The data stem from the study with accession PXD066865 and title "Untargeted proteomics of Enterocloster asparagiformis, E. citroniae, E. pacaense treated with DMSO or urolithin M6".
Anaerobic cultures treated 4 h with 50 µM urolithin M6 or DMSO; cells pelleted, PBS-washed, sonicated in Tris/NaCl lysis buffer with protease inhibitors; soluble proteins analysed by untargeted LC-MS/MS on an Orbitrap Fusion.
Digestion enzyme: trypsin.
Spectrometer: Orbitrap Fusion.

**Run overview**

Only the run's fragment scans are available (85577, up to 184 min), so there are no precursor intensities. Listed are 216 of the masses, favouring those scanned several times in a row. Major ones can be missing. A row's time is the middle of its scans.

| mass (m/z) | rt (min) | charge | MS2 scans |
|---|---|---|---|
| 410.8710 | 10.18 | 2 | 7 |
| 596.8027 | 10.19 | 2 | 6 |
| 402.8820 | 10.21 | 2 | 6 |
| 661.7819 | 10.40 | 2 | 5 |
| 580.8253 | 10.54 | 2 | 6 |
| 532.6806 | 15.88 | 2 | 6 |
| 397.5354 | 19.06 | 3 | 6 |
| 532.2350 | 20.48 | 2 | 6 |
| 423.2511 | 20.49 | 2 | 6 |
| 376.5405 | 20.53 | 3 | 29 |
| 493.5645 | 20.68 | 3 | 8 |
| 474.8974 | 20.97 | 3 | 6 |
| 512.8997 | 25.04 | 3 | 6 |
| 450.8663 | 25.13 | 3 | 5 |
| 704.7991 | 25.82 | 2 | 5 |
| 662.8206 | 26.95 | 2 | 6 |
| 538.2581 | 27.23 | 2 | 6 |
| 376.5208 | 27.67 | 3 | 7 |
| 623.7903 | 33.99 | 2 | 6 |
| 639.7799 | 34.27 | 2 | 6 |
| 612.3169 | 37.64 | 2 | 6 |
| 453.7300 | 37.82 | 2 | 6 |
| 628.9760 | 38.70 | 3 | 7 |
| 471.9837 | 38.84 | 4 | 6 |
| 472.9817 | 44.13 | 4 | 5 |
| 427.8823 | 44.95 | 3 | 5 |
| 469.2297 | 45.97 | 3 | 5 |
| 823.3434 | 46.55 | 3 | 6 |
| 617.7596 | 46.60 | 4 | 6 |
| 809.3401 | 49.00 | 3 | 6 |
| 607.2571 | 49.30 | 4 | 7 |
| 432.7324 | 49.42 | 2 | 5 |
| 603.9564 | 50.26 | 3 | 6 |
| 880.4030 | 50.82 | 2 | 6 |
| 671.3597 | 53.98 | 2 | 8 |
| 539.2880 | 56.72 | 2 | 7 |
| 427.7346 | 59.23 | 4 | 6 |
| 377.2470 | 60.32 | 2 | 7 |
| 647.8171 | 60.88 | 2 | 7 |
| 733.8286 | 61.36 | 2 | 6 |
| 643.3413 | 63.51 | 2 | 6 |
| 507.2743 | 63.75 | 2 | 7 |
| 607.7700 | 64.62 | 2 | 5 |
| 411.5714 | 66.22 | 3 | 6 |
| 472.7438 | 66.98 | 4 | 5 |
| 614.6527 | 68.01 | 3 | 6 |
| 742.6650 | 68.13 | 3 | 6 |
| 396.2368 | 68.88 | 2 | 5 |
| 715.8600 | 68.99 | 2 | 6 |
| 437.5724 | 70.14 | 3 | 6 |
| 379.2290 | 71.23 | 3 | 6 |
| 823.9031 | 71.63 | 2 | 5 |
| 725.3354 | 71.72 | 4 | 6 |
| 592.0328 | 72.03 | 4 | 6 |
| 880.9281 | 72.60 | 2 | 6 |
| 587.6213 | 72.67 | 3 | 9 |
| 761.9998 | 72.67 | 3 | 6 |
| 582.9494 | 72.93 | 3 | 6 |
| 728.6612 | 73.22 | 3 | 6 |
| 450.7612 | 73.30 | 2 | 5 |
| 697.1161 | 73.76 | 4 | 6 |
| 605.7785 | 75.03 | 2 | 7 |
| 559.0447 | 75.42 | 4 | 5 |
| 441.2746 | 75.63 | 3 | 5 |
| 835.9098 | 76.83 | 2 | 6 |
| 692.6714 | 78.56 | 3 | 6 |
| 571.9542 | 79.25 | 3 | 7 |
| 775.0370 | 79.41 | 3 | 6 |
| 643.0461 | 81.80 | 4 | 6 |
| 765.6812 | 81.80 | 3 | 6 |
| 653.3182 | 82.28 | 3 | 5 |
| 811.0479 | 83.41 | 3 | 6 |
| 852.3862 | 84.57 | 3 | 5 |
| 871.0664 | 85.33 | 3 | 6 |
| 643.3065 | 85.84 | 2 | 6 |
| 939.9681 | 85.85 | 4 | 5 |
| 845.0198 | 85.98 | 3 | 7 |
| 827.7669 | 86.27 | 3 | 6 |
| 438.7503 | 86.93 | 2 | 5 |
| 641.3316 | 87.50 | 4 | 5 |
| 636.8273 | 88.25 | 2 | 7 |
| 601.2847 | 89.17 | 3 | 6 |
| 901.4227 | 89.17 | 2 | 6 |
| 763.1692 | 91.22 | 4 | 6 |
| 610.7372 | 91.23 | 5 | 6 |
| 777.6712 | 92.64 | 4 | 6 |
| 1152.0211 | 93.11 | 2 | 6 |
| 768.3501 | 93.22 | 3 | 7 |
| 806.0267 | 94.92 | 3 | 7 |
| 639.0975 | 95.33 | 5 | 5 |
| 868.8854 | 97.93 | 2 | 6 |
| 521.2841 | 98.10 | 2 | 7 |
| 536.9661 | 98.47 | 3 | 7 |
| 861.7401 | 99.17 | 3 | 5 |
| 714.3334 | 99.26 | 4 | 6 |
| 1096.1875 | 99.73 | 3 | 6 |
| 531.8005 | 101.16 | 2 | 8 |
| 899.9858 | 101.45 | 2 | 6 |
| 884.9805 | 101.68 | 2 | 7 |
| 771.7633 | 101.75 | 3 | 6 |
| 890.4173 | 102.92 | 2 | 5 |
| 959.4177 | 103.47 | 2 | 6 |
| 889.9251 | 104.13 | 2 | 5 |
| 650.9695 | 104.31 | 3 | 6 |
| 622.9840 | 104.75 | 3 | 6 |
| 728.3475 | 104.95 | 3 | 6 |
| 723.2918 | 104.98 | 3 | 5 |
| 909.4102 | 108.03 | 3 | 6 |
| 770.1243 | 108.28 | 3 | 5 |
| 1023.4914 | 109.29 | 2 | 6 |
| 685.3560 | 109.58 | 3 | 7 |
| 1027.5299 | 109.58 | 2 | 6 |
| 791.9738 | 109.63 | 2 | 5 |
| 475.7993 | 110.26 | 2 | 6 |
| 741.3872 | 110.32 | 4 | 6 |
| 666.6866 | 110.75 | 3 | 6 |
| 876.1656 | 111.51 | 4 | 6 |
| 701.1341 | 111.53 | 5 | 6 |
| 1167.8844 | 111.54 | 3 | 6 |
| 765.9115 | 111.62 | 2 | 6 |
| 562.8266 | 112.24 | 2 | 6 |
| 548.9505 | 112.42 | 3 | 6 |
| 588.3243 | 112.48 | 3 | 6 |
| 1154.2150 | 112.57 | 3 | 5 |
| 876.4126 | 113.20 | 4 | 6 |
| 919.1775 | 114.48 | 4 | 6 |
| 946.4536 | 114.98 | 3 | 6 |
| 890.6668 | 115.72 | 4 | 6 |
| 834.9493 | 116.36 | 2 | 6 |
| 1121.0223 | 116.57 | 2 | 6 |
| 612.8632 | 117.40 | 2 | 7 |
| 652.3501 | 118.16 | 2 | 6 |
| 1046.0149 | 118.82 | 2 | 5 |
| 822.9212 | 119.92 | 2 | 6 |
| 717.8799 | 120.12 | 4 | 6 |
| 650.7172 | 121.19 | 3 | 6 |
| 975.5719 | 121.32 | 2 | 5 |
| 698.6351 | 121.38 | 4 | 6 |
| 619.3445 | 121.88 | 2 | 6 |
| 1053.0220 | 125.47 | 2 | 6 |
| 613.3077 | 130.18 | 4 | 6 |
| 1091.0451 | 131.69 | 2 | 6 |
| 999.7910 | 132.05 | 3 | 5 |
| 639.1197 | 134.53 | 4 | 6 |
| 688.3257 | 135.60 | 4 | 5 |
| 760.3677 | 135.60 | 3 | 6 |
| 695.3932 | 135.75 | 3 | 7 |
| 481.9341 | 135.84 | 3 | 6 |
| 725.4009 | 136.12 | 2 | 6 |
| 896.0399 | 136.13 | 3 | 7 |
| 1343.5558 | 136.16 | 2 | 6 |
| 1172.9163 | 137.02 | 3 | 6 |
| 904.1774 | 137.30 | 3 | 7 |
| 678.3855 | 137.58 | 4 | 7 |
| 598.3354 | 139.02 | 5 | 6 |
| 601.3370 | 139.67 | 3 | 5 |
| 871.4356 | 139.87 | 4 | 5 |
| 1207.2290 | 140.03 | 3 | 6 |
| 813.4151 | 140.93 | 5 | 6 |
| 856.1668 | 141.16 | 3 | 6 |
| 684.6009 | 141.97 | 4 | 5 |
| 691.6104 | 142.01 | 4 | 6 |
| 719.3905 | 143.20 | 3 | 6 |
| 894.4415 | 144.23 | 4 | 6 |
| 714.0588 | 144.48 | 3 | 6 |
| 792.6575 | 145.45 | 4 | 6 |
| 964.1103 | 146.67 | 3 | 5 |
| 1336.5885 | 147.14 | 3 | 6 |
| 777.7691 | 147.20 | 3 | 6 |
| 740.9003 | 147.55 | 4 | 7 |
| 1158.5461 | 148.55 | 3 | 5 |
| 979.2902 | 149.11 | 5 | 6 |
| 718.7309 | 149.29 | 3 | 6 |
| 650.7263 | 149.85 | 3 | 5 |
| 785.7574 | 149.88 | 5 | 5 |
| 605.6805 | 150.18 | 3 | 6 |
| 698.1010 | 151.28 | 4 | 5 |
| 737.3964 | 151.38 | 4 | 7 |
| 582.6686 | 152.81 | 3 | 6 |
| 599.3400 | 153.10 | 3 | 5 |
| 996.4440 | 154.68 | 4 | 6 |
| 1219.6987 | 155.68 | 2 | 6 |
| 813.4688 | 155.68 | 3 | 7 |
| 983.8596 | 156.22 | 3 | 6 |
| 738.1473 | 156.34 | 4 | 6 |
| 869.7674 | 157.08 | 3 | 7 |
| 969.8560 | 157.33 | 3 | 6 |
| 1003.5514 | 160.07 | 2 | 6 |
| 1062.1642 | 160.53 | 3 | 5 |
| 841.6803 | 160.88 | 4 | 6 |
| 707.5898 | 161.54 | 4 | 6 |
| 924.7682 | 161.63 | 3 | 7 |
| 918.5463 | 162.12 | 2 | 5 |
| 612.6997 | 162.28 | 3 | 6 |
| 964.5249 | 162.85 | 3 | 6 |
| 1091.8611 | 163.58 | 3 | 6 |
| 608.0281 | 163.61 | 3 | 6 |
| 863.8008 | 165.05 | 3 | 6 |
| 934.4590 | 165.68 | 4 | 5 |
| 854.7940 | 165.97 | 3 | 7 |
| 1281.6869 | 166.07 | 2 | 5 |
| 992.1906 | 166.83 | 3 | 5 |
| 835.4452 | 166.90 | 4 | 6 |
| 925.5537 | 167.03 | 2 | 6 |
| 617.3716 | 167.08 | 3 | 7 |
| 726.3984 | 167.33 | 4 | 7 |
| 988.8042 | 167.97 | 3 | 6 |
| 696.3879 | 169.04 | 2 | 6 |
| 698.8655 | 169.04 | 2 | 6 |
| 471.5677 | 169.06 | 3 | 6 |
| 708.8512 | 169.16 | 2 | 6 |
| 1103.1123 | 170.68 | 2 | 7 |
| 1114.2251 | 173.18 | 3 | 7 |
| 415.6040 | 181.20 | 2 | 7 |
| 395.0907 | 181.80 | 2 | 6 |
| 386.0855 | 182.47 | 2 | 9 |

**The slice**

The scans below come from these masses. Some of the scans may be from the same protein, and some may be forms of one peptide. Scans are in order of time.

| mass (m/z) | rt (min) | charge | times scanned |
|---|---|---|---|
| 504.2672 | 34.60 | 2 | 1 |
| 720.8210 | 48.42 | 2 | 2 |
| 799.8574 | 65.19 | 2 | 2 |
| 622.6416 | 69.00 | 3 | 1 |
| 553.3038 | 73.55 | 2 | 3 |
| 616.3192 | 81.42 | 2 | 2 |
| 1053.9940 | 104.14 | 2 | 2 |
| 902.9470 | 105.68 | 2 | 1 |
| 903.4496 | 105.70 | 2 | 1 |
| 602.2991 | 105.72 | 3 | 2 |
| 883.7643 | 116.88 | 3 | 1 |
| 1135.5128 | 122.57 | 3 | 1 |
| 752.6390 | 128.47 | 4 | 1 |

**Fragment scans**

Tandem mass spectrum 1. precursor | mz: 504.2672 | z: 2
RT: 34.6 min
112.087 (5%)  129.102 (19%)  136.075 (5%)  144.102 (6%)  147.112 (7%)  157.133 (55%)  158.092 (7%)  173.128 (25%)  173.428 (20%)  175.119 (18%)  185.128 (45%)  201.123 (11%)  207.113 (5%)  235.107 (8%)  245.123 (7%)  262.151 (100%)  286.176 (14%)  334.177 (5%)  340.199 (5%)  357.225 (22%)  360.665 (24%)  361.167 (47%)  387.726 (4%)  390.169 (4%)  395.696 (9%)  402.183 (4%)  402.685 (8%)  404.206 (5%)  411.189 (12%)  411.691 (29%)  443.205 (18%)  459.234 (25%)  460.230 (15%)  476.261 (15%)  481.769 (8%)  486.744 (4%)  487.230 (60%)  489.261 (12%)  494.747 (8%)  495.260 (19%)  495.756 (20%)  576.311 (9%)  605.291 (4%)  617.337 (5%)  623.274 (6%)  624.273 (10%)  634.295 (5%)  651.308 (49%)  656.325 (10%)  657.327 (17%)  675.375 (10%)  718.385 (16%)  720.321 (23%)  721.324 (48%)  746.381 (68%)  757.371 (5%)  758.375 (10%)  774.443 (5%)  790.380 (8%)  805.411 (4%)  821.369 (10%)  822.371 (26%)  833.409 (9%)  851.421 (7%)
Suggested sequence: SLRPYESR (95%)
Peak assignments: 175.119 y1 | 262.151 y2 | 651.308 y5 | 404.206 y6++ | 201.123 b2 | 357.225 b3 | 617.337 b5 | 746.381 b6 | 833.409 b7 | 158.092 y1-NH3 | 245.123 y2-NH3 | 790.380 y6-NH3 | 395.696 y6-NH3++ | 340.199 b3-NH3 | 173.128 a2 | 718.385 a6 | 495.260 prec-H2O++ | 495.756 prec-NH3++ | 112.087 R-NH3 immonium | 136.075 Y immonium

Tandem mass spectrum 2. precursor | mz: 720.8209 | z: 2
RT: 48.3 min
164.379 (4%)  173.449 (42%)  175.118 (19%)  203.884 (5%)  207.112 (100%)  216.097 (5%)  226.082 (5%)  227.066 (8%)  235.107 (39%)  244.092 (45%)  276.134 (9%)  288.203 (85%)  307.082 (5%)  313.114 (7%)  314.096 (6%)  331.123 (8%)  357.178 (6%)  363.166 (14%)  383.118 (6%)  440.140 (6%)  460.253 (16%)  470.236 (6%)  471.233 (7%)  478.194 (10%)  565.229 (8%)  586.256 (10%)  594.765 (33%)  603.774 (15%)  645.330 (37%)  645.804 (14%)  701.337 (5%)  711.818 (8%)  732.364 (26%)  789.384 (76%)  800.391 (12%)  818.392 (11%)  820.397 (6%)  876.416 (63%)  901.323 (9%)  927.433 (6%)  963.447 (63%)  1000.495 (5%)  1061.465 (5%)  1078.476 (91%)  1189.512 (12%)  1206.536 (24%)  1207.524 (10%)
Suggested sequence: SFQDSSGSGQGDIR (99%)
Peak assignments: 175.118 y1 | 288.203 y2 | 460.253 y4 | 645.330 y6 | 732.364 y7 | 789.384 y8 | 876.416 y9 | 963.447 y10 | 1078.476 y11 | 1206.536 y12 | 603.774 y12++ | 235.107 b2 | 363.166 b3 | 478.194 b4 | 565.229 b5 | 1189.512 y12-NH3 | 594.765 y12-H2O++ | 207.112 a2 | 711.818 prec-H2O++ | 216.097 internal QD-CO | 244.092 internal QD | 276.134 internal FQ | 313.114 internal QDS-H2O | 331.123 internal QDS

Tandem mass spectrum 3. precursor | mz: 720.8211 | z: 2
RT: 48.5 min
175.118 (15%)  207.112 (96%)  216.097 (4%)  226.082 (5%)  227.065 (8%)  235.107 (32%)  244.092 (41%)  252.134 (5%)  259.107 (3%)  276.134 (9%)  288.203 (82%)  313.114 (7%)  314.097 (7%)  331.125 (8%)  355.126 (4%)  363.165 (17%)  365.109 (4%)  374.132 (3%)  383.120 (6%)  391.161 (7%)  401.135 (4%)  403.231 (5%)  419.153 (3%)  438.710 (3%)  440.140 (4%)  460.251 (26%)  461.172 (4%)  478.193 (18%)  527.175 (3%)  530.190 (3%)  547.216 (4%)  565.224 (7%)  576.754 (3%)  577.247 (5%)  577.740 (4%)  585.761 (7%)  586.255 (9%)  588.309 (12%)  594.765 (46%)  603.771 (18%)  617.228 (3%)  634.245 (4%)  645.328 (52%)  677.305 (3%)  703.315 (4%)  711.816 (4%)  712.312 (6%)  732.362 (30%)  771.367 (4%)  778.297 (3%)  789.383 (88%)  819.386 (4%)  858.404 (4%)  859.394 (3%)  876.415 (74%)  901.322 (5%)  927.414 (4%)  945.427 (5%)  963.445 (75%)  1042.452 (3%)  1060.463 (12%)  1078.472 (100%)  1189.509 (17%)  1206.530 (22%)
Same precursor as scan 2 and at about the same time. Recurring here: that scan's y6, y7, y8, y9, y10, y11, y12 and y12++.
Suggested sequence: SFQDSSGSGQGDIR (99%)
Peak assignments: 175.118 y1 | 288.203 y2 | 403.231 y3 | 460.251 y4 | 588.309 y5 | 645.328 y6 | 732.362 y7 | 789.383 y8 | 876.415 y9 | 438.710 y9++ | 963.445 y10 | 1078.472 y11 | 1206.530 y12 | 603.771 y12++ | 677.305 y13++ | 235.107 b2 | 363.165 b3 | 478.193 b4 | 565.224 b5 | 771.367 y8-H2O | 858.404 y9-H2O | 859.394 y9-NH3 | 1060.463 y11-H2O | 1189.509 y12-NH3 | 594.765 y12-H2O++ | 547.216 b5-H2O | 634.245 b6-H2O | 778.297 b8-H2O | 207.112 a2 | 711.816 prec-H2O++ | 712.312 prec-NH3++ | 216.097 internal QD-CO | 244.092 internal QD | 276.134 internal FQ | 313.114 internal QDS-H2O | 331.125 internal QDS | 391.161 internal FQD

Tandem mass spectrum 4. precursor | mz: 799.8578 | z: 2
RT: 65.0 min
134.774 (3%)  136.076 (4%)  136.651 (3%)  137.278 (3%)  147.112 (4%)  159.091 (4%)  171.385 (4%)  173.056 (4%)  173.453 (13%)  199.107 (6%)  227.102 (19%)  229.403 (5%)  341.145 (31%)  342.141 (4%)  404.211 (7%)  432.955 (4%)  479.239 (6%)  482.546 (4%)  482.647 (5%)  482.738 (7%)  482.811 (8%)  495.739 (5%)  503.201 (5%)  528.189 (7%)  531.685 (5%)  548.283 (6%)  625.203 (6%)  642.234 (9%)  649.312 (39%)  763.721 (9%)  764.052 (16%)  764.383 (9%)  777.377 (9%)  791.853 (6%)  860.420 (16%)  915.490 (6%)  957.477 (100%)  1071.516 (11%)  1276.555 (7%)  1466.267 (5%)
Suggested sequence: DGEPENPPTNWQSK (99%)
Peak assignments: 147.112 y1 | 548.283 y4 | 860.420 y7 | 957.477 y8 | 479.239 y8++ | 1071.516 y9 | 649.312 y11++ | 173.056 b2 | 528.189 b5 | 642.234 b6 | 625.203 b6-NH3 | 199.107 internal PT | 227.102 internal EP | 341.145 internal PEN | 159.091 W immonium

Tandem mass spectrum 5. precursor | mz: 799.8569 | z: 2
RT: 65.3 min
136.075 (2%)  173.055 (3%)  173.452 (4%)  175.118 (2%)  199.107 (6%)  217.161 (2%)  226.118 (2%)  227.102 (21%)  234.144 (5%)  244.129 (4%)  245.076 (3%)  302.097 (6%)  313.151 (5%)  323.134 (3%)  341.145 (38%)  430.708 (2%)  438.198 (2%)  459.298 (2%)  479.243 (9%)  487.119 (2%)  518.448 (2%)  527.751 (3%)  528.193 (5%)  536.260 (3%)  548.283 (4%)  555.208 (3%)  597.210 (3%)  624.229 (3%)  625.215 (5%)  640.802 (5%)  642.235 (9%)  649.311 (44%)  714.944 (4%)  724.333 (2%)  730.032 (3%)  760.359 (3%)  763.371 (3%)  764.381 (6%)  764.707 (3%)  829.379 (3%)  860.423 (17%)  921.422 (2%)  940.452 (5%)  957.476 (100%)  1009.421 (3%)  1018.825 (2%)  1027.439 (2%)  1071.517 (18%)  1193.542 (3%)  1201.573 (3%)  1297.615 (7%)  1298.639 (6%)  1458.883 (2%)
The same precursor as scan 4 and at about the same time. Shared peaks include that scan's b5, b6, y4, y7, y8, y8++, y9 and y11++.
Suggested sequence: DGEPENPPTNWQSK (99%)
Peak assignments: 234.144 y2 | 548.283 y4 | 763.371 y6 | 860.423 y7 | 957.476 y8 | 479.243 y8++ | 1071.517 y9 | 536.260 y9++ | 1297.615 y11 | 649.311 y11++ | 173.055 b2 | 302.097 b3 | 528.193 b5 | 642.235 b6 | 940.452 y8-NH3 | 527.751 y9-NH3++ | 640.802 y11-NH3++ | 624.229 b6-H2O | 199.107 internal PT | 227.102 internal EP | 313.151 internal PTN | 323.134 internal PEN-H2O | 341.145 internal PEN | 438.198 internal PENP

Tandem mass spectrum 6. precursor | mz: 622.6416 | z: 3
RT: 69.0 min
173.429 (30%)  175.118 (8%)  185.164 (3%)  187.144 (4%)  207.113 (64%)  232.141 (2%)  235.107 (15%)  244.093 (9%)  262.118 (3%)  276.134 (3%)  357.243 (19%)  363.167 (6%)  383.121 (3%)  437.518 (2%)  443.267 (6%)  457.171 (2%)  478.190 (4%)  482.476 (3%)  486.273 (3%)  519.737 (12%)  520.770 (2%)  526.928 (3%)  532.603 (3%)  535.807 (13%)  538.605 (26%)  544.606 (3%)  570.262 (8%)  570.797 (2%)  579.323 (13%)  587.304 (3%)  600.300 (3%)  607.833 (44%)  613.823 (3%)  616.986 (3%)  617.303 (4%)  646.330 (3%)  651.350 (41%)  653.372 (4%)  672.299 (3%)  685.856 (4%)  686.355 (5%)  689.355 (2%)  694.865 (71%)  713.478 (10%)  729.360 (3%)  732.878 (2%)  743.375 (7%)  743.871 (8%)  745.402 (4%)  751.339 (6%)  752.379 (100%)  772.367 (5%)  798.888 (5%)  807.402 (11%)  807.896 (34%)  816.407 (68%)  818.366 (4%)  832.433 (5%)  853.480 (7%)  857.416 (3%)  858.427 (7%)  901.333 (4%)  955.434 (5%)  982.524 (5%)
Against scan 3, this peptide measures about 425.28 Da heavier. The peaks in common include that scan's b2, b3, b4 and y1. Shifted by that mass, divided by the ion's charge: scan 3's y2 to 713.478 (y6 here), y9++ to 651.350 (y13++ here), y12++ to 816.407 (y16++ here).
Suggested sequence: SFQDSSGSGQGDIRGVIR (99%)
Peak assignments: 175.118 y1 | 713.478 y6 | 357.243 y6++ | 443.267 y8++ | 535.807 y10++ | 579.323 y11++ | 607.833 y12++ | 651.350 y13++ | 694.865 y14++ | 752.379 y15++ | 816.407 y16++ | 544.606 y16+++ | 235.107 b2 | 363.167 b3 | 478.190 b4 | 685.856 y14-H2O++ | 686.355 y14-NH3++ | 743.375 y15-H2O++ | 743.871 y15-NH3++ | 807.402 y16-H2O++ | 807.896 y16-NH3++ | 207.113 a2 | 244.093 internal QD | 276.134 internal FQ

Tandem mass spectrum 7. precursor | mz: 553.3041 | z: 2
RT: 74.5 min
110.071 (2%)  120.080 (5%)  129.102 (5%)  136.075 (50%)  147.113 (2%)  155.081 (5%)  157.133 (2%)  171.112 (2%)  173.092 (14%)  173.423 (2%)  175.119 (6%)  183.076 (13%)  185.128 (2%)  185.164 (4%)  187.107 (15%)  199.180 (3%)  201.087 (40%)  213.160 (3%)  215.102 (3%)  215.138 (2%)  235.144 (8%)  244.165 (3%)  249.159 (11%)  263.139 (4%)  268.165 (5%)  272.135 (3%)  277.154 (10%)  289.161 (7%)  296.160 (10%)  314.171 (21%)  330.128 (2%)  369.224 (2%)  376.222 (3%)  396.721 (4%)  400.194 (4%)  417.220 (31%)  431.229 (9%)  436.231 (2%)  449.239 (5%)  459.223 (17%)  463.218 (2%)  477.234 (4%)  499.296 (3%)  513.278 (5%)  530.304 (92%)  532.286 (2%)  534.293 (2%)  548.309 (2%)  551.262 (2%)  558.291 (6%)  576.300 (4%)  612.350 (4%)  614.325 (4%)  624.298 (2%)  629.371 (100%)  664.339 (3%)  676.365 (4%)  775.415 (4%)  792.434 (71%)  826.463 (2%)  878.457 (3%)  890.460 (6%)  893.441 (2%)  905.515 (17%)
Suggested sequence: EALYVIQNR (99%)
Peak assignments: 175.119 y1 | 289.161 y2 | 417.220 y3 | 530.304 y4 | 629.371 y5 | 792.434 y6 | 396.721 y6++ | 905.515 y7 | 201.087 b2 | 314.171 b3 | 477.234 b4 | 576.300 b5 | 272.135 y2-NH3 | 400.194 y3-NH3 | 513.278 y4-NH3 | 612.350 y5-NH3 | 775.415 y6-NH3 | 183.076 b2-H2O | 296.160 b3-H2O | 459.223 b4-H2O | 558.291 b5-H2O | 173.092 a2 | 449.239 a4 | 548.309 a5 | 157.133 internal AL-CO | 185.128 internal AL | 185.164 internal VI-CO | 213.160 internal VI | 235.144 internal YV-CO | 249.159 internal LY-CO | 263.139 internal YV | 277.154 internal LY | 376.222 internal LYV | 136.075 Y immonium

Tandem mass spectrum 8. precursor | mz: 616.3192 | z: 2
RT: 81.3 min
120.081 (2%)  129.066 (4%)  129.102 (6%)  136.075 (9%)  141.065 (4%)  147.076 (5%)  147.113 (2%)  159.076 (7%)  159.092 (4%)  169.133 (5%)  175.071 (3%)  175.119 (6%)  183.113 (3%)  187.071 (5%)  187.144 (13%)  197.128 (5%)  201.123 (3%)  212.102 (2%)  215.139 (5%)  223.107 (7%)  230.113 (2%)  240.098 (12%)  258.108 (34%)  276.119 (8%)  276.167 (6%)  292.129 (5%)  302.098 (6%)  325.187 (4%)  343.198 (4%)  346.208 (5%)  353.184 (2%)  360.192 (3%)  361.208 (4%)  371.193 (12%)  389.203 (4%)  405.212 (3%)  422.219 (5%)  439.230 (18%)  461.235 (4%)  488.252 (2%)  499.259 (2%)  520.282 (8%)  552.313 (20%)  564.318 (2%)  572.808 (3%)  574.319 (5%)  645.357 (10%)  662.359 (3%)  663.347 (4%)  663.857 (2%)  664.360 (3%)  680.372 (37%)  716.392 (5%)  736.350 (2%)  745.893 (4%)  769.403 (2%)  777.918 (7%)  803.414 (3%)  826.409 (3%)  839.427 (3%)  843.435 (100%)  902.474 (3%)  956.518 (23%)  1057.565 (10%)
Suggested sequence: SSTIYQIYTR (99%)
Peak assignments: 175.119 y1 | 276.167 y2 | 439.230 y3 | 552.313 y4 | 680.372 y5 | 843.435 y6 | 422.219 y6++ | 956.518 y7 | 1057.565 y8 | 572.808 y9++ | 175.071 b2 | 276.119 b3 | 389.203 b4 | 662.359 y5-H2O | 663.347 y5-NH3 | 826.409 y6-NH3 | 520.282 y8-H2O++ | 258.108 b3-H2O | 371.193 b4-H2O | 147.076 a2 | 361.208 a4 | 187.144 internal TI-CO | 197.128 internal TI-H2O | 215.139 internal TI | 292.129 internal YQ | 405.212 internal IYQ | 136.075 Y immonium

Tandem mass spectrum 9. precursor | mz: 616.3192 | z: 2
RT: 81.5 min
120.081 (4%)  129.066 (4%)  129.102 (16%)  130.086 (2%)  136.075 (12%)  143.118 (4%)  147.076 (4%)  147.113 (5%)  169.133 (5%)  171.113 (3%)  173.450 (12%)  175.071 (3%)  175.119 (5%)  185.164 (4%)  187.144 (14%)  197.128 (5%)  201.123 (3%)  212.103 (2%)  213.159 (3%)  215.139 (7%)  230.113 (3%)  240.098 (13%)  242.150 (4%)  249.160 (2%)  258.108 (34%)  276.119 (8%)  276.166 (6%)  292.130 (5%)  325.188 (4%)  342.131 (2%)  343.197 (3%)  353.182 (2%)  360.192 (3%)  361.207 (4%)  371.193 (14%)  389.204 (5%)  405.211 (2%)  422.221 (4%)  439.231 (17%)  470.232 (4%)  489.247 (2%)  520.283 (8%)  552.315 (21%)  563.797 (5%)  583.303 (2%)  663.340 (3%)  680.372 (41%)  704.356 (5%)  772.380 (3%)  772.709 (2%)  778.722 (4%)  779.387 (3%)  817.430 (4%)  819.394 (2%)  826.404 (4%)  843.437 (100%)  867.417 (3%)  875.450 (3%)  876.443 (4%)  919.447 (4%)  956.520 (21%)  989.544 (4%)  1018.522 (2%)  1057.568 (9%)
The same precursor as scan 8 and at about the same time. The peaks in common include that scan's y2, y3, y4, y5, y6, y6++, y7 and y8.
Suggested sequence: SSTIYQIYTR (99%)
Peak assignments: 175.119 y1 | 276.166 y2 | 439.231 y3 | 552.315 y4 | 680.372 y5 | 843.437 y6 | 422.221 y6++ | 956.520 y7 | 1057.568 y8 | 175.071 b2 | 276.119 b3 | 389.204 b4 | 663.340 y5-NH3 | 826.404 y6-NH3 | 520.283 y8-H2O++ | 563.797 y9-H2O++ | 258.108 b3-H2O | 371.193 b4-H2O | 147.076 a2 | 361.207 a4 | 187.144 internal TI-CO | 197.128 internal TI-H2O | 215.139 internal TI | 242.150 internal QI | 292.130 internal YQ | 405.211 internal IYQ | 136.075 Y immonium

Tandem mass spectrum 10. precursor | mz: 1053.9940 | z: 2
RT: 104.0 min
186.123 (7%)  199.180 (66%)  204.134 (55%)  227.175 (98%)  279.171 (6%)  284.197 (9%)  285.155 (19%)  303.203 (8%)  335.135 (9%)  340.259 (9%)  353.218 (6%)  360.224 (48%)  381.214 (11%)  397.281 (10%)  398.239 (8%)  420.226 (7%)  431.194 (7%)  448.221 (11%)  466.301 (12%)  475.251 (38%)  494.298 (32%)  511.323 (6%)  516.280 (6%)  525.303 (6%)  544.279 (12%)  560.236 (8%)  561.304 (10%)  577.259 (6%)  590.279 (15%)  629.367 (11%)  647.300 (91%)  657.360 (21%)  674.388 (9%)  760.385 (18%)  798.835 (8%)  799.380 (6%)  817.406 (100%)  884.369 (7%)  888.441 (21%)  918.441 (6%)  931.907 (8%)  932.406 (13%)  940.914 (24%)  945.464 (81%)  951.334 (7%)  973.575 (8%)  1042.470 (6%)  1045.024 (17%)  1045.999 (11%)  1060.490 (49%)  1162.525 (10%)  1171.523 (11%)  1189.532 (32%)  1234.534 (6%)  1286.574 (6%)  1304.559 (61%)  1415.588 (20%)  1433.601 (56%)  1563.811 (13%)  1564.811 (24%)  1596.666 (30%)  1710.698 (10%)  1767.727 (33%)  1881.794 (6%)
Suggested sequence: LLIGNYEDEDGAGLGDDGVGK (99%)
Peak assignments: 204.134 y2 | 303.203 y3 | 360.224 y4 | 475.251 y5 | 590.279 y6 | 647.300 y7 | 760.385 y8 | 817.406 y9 | 888.441 y10 | 945.464 y11 | 1060.490 y12 | 1189.532 y13 | 1304.559 y14 | 1433.601 y15 | 1596.666 y16 | 798.835 y16++ | 1710.698 y17 | 1767.727 y18 | 884.369 y18++ | 940.914 y19++ | 227.175 b2 | 340.259 b3 | 397.281 b4 | 511.323 b5 | 674.388 b6 | 1162.525 b10 | 186.123 y2-H2O | 1042.470 y12-H2O | 1171.523 y13-H2O | 1415.588 y15-H2O | 931.907 y19-H2O++ | 494.298 b5-NH3 | 657.360 b6-NH3 | 199.180 a2 | 284.197 internal LIG | 285.155 internal IGN | 335.135 internal GNY | 398.239 internal LIGN | 448.221 internal IGNY | 932.406 y19-H2O++ 13C

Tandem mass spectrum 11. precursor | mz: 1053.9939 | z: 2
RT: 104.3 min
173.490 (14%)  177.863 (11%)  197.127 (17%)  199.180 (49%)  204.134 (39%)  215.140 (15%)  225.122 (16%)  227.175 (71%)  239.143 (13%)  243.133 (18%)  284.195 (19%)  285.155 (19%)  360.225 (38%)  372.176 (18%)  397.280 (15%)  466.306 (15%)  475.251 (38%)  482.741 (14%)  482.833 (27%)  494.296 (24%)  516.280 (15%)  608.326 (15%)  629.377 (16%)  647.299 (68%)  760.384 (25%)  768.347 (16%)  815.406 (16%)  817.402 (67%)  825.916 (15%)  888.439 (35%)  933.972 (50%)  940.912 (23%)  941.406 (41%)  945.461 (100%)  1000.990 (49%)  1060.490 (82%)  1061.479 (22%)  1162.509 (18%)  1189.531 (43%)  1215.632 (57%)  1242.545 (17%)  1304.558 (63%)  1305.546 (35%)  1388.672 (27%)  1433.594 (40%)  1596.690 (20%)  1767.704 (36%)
Same precursor as scan 10 and at about the same time. The peaks in common include scan 10's y10, y11, y12, y13, y14, y15, y18 and y19++.
Suggested sequence: LLIGNYEDEDGAGLGDDGVGK (99%)
Peak assignments: 204.134 y2 | 360.225 y4 | 475.251 y5 | 647.299 y7 | 760.384 y8 | 817.402 y9 | 888.439 y10 | 945.461 y11 | 1060.490 y12 | 1189.531 y13 | 1304.558 y14 | 1433.594 y15 | 1767.704 y18 | 940.912 y19++ | 227.175 b2 | 397.280 b4 | 1162.509 b10 | 494.296 b5-NH3 | 199.180 a2 | 284.195 internal LIG | 285.155 internal IGN | 941.406 y19++ 13C

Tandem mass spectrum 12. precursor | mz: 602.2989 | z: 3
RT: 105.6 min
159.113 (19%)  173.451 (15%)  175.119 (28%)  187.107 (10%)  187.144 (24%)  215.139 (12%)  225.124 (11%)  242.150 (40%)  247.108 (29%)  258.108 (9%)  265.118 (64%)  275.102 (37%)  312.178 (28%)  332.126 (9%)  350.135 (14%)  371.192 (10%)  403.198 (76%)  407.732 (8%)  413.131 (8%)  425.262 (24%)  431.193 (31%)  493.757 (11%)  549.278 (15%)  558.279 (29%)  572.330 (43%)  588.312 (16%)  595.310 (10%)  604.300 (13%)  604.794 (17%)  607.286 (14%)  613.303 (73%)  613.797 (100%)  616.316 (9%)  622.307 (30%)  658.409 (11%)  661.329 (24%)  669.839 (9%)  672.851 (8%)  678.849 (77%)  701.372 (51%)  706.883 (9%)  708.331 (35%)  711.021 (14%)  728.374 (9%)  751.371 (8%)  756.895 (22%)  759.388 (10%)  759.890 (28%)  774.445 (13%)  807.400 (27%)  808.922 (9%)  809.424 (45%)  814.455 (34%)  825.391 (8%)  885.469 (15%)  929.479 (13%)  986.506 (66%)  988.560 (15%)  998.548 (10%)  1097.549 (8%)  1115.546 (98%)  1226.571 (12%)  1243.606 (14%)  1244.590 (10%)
Suggested sequence: EYGVIQEGDIEFLHR (99%)
Peak assignments: 175.119 y1 | 312.178 y2 | 425.262 y3 | 572.330 y4 | 701.372 y5 | 814.455 y6 | 407.732 y6++ | 929.479 y7 | 986.506 y8 | 493.757 y8++ | 1115.546 y9 | 558.279 y9++ | 1243.606 y10 | 622.307 y10++ | 678.849 y11++ | 756.895 y13++ | 350.135 b3 | 549.278 y9-H2O++ | 1226.571 y10-NH3 | 613.303 y10-H2O++ | 613.797 y10-NH3++ | 669.839 y11-H2O++ | 275.102 b2-H2O | 332.126 b3-H2O | 431.193 b4-H2O | 265.118 a2 | 242.150 internal IQ | 258.108 internal QE | 371.192 internal IQE

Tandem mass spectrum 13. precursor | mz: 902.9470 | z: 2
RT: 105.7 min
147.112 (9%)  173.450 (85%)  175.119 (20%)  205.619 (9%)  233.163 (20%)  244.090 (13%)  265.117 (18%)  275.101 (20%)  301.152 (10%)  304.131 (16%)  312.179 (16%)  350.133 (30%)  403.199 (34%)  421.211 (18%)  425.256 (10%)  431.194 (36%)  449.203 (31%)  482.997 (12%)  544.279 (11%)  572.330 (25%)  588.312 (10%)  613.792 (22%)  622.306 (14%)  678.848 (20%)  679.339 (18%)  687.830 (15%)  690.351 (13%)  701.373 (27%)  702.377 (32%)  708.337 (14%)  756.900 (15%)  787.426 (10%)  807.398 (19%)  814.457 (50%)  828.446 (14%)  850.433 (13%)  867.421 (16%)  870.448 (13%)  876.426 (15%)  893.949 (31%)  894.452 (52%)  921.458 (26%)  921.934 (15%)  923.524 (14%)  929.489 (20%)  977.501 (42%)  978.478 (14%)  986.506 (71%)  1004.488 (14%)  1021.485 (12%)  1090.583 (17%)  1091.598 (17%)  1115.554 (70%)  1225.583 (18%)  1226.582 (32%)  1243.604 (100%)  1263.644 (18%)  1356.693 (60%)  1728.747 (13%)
The same neutral mass as scan 12, at another charge and at about the same time. Recurring here: scan 12's y6, y7, y8, y9, y10, y10++, y11++ and y13++.
Suggested sequence: EYGVIQEGDIEFLHR (99%)
Peak assignments: 175.119 y1 | 312.179 y2 | 425.256 y3 | 572.330 y4 | 701.373 y5 | 814.457 y6 | 929.489 y7 | 986.506 y8 | 1115.554 y9 | 1243.604 y10 | 622.306 y10++ | 1356.693 y11 | 678.848 y11++ | 756.900 y13++ | 350.133 b3 | 449.203 b4 | 690.351 b6 | 1225.583 y10-H2O | 1226.582 y10-NH3 | 613.792 y10-NH3++ | 275.101 b2-H2O | 431.194 b4-H2O | 544.279 b5-H2O | 265.117 a2 | 421.211 a4 | 893.949 prec-H2O++ | 894.452 prec-H2O++ 13C

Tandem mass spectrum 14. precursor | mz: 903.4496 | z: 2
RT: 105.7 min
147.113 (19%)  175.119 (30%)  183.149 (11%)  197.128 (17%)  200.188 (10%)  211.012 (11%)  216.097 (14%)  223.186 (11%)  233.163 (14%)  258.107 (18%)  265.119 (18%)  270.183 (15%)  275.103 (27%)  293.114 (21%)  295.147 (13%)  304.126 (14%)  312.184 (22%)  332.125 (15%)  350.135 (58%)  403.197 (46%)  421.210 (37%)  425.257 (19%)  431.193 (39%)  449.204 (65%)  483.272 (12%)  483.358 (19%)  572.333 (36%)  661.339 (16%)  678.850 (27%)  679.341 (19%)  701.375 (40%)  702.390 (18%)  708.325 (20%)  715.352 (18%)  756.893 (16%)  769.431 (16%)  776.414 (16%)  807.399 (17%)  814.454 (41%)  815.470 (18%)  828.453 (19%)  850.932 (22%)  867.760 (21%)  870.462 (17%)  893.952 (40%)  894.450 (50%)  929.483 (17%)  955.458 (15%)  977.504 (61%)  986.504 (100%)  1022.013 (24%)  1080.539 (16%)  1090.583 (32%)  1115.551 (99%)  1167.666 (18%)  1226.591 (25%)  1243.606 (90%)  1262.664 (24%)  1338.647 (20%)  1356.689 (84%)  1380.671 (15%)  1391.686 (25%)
Suggested sequence: EYGVIQEGDIEFLHR via the M+1 peak (99%)
Peak assignments: 175.119 y1 | 425.257 y3 | 572.333 y4 | 701.375 y5 | 814.454 y6 | 929.483 y7 | 986.504 y8 | 1115.551 y9 | 1243.606 y10 | 1356.689 y11 | 678.850 y11++ | 756.893 y13++ | 293.114 b2 | 350.135 b3 | 449.204 b4 | 295.147 y2-NH3 | 1226.591 y10-NH3 | 275.103 b2-H2O | 332.125 b3-H2O | 431.193 b4-H2O | 265.119 a2 | 421.210 a4 | 893.952 prec-H2O++ | 258.107 internal QE | 270.183 internal GVI | 894.450 prec-H2O++ 13C

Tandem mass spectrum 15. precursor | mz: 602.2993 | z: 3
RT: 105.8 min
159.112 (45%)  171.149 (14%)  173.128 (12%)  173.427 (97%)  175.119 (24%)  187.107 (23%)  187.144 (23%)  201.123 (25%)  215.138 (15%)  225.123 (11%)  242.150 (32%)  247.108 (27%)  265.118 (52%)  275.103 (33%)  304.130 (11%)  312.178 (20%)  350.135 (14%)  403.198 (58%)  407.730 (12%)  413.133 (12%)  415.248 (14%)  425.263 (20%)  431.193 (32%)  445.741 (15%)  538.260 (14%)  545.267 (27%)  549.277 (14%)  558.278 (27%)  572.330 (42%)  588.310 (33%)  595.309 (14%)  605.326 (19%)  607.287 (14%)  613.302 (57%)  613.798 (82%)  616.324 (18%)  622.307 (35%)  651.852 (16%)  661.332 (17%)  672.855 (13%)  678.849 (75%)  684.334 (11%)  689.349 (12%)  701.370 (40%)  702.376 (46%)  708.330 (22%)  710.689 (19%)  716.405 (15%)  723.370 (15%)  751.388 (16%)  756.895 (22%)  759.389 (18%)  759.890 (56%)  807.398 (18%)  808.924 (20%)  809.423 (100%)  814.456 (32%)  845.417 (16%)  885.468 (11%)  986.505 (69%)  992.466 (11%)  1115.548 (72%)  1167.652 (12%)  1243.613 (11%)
Same precursor as scan 12 and at about the same time. Shared peaks include that scan's y6++, y8, y9, y9++, y10, y10++, y11++ and y13++.
Suggested sequence: EYGVIQEGDIEFLHR (99%)
Peak assignments: 175.119 y1 | 312.178 y2 | 425.263 y3 | 572.330 y4 | 701.370 y5 | 814.456 y6 | 407.730 y6++ | 986.505 y8 | 1115.548 y9 | 558.278 y9++ | 1243.613 y10 | 622.307 y10++ | 678.849 y11++ | 756.895 y13++ | 350.135 b3 | 549.277 y9-H2O++ | 613.302 y10-H2O++ | 613.798 y10-NH3++ | 275.103 b2-H2O | 431.193 b4-H2O | 265.118 a2 | 242.150 internal IQ

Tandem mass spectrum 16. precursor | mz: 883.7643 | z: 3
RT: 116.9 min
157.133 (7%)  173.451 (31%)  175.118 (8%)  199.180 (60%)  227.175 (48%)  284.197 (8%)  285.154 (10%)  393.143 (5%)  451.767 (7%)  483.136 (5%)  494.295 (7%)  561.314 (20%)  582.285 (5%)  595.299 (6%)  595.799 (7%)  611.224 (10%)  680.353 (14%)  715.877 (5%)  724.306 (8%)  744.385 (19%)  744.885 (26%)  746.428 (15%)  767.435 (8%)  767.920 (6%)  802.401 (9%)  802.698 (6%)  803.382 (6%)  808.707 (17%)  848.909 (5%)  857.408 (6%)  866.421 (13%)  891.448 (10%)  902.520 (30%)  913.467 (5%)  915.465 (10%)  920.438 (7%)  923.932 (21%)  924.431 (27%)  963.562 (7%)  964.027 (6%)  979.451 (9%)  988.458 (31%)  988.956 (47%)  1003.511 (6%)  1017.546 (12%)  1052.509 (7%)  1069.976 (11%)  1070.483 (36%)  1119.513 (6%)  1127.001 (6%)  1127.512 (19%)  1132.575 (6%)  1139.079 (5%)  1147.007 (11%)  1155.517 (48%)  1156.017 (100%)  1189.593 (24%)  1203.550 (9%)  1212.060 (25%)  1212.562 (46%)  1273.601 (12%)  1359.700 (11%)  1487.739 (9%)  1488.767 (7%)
Compared with scan 10, the neutral mass is about 542.30 Da heavier. Shared peaks include that scan's b2. Moved by the same mass: that scan's y2 to 746.428 (y6 here), y4 to 902.520 (y8 here), y5 to 1017.546 (y9 here), y6 to 1132.575 (y10 here), y7 to 1189.593 (y11 here).
Suggested sequence: LLIGNYEDEDGAGLGDDGVGKSWLR (99%)
Peak assignments: 175.118 y1 | 561.314 y4 | 746.428 y6 | 902.520 y8 | 451.767 y8++ | 1017.546 y9 | 1132.575 y10 | 1189.593 y11 | 595.299 y11++ | 1359.700 y13 | 680.353 y13++ | 715.877 y14++ | 744.385 y15++ | 866.421 y17++ | 923.932 y18++ | 988.458 y19++ | 1069.976 y20++ | 1127.001 y21++ | 1155.517 y22++ | 1212.060 y23++ | 227.175 b2 | 857.408 y17-H2O++ | 979.451 y19-H2O++ | 1147.007 y22-NH3++ | 1203.550 y23-NH3++ | 494.295 b5-NH3 | 199.180 a2 | 284.197 internal LIG | 285.154 internal IGN | 595.799 y11++ 13C | 744.885 y15++ 13C | 924.431 y18++ 13C | 988.956 y19++ 13C | 1156.017 y22++ 13C | 1212.562 y23++ 13C

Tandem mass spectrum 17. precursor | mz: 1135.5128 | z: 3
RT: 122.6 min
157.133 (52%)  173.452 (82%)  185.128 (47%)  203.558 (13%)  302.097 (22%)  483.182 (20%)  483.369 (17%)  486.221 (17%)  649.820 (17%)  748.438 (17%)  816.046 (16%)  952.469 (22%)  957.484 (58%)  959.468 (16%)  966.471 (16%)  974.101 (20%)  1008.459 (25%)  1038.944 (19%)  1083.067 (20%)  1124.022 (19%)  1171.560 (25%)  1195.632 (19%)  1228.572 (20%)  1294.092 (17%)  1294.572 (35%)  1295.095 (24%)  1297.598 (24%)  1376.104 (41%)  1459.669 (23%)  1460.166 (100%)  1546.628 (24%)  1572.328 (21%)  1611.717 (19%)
Suggested sequence: ALEGDPAYMDYYIFRDGEPENPPTNWQSK via the M+1 peak (60%)
Peak assignments: 957.484 y8 | 1228.572 y20++ | 1294.092 y21++ | 1459.669 y24++ | 185.128 b2 | 486.221 b5 | 157.133 a2 | 302.097 internal EGD | 1460.166 y24++ 13C

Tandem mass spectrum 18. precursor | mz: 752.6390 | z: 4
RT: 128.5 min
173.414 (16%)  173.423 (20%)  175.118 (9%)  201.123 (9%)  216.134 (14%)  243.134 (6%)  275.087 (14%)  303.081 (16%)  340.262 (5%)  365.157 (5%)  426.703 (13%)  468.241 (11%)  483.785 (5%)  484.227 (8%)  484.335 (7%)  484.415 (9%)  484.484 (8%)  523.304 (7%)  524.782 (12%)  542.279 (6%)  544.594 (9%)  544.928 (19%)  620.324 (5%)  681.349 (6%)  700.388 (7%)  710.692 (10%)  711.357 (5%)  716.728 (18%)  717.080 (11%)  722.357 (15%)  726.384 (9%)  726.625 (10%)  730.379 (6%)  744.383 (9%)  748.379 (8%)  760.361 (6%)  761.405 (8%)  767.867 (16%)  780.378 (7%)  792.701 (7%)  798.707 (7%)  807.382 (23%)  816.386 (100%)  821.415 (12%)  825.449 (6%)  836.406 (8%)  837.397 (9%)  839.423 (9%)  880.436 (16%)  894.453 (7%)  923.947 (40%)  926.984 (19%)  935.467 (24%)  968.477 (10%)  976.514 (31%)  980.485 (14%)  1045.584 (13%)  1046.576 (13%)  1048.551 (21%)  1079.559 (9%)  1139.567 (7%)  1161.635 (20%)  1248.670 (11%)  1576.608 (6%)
Suggested sequence: GFRFDVVNLISKPPLLEDDYEGDGRR (90%)
Peak assignments: 175.118 y1 | 426.703 y7++ | 767.867 y13++ | 816.386 y14++ | 544.594 y14+++ | 880.436 y15++ | 923.947 y16++ | 980.485 y17++ | 722.357 b6 | 821.415 b7 | 935.467 b8 | 468.241 b8++ | 1048.551 b9 | 524.782 b9++ | 1161.635 b10 | 1248.670 b11 | 243.134 y4-H2O++ | 542.279 y5-H2O | 807.382 y14-H2O++ | 748.379 prec-NH3++++ | 201.123 internal IS | 216.134 internal SK

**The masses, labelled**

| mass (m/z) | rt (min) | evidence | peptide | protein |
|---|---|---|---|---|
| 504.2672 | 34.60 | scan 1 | SLRPYESR | treC |
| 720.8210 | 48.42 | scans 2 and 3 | SFQDSSGSGQGDIR | treC |
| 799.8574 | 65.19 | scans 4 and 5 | DGEPENPPTNWQSK | treC |
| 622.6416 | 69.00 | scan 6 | SFQDSSGSGQGDIRGVIR | treC |
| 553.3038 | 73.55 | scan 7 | EALYVIQNR | treC |
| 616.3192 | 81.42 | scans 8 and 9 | SSTIYQIYTR | treC |
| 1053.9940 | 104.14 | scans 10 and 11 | LLIGNYEDEDGAGLGDDGVGK | treC |
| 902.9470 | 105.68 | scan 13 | EYGVIQEGDIEFLHR | treC |
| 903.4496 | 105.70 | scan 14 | EYGVIQEGDIEFLHR via the M+1 peak | treC |
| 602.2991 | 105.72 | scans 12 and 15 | EYGVIQEGDIEFLHR | treC |
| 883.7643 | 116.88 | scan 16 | LLIGNYEDEDGAGLGDDGVGKSWLR | treC |
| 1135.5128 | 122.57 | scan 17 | ALEGDPAYMDYYIFRDGEPENPPTNWQSK via the M+1 peak (uncertain) | treC, if the peptide is right |
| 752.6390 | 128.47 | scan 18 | GFRFDVVNLISKPPLLEDDYEGDGRR | treC |

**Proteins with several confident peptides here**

- Scans 1, 2, 3, 4, 5, 6, 7, 8, 9, 10, 11, 12, 13, 14, 15, 16 and 18: 10 peptides of Alpha,alpha-phosphotrehalase (treC, A0AA41K4Z9, Enterocloster citroniae). These scans cover residues 6-33, 127-140, 192-217, 396-404, 464-478 and 519-551 of its 565 residues. Scan 17 may belong here too.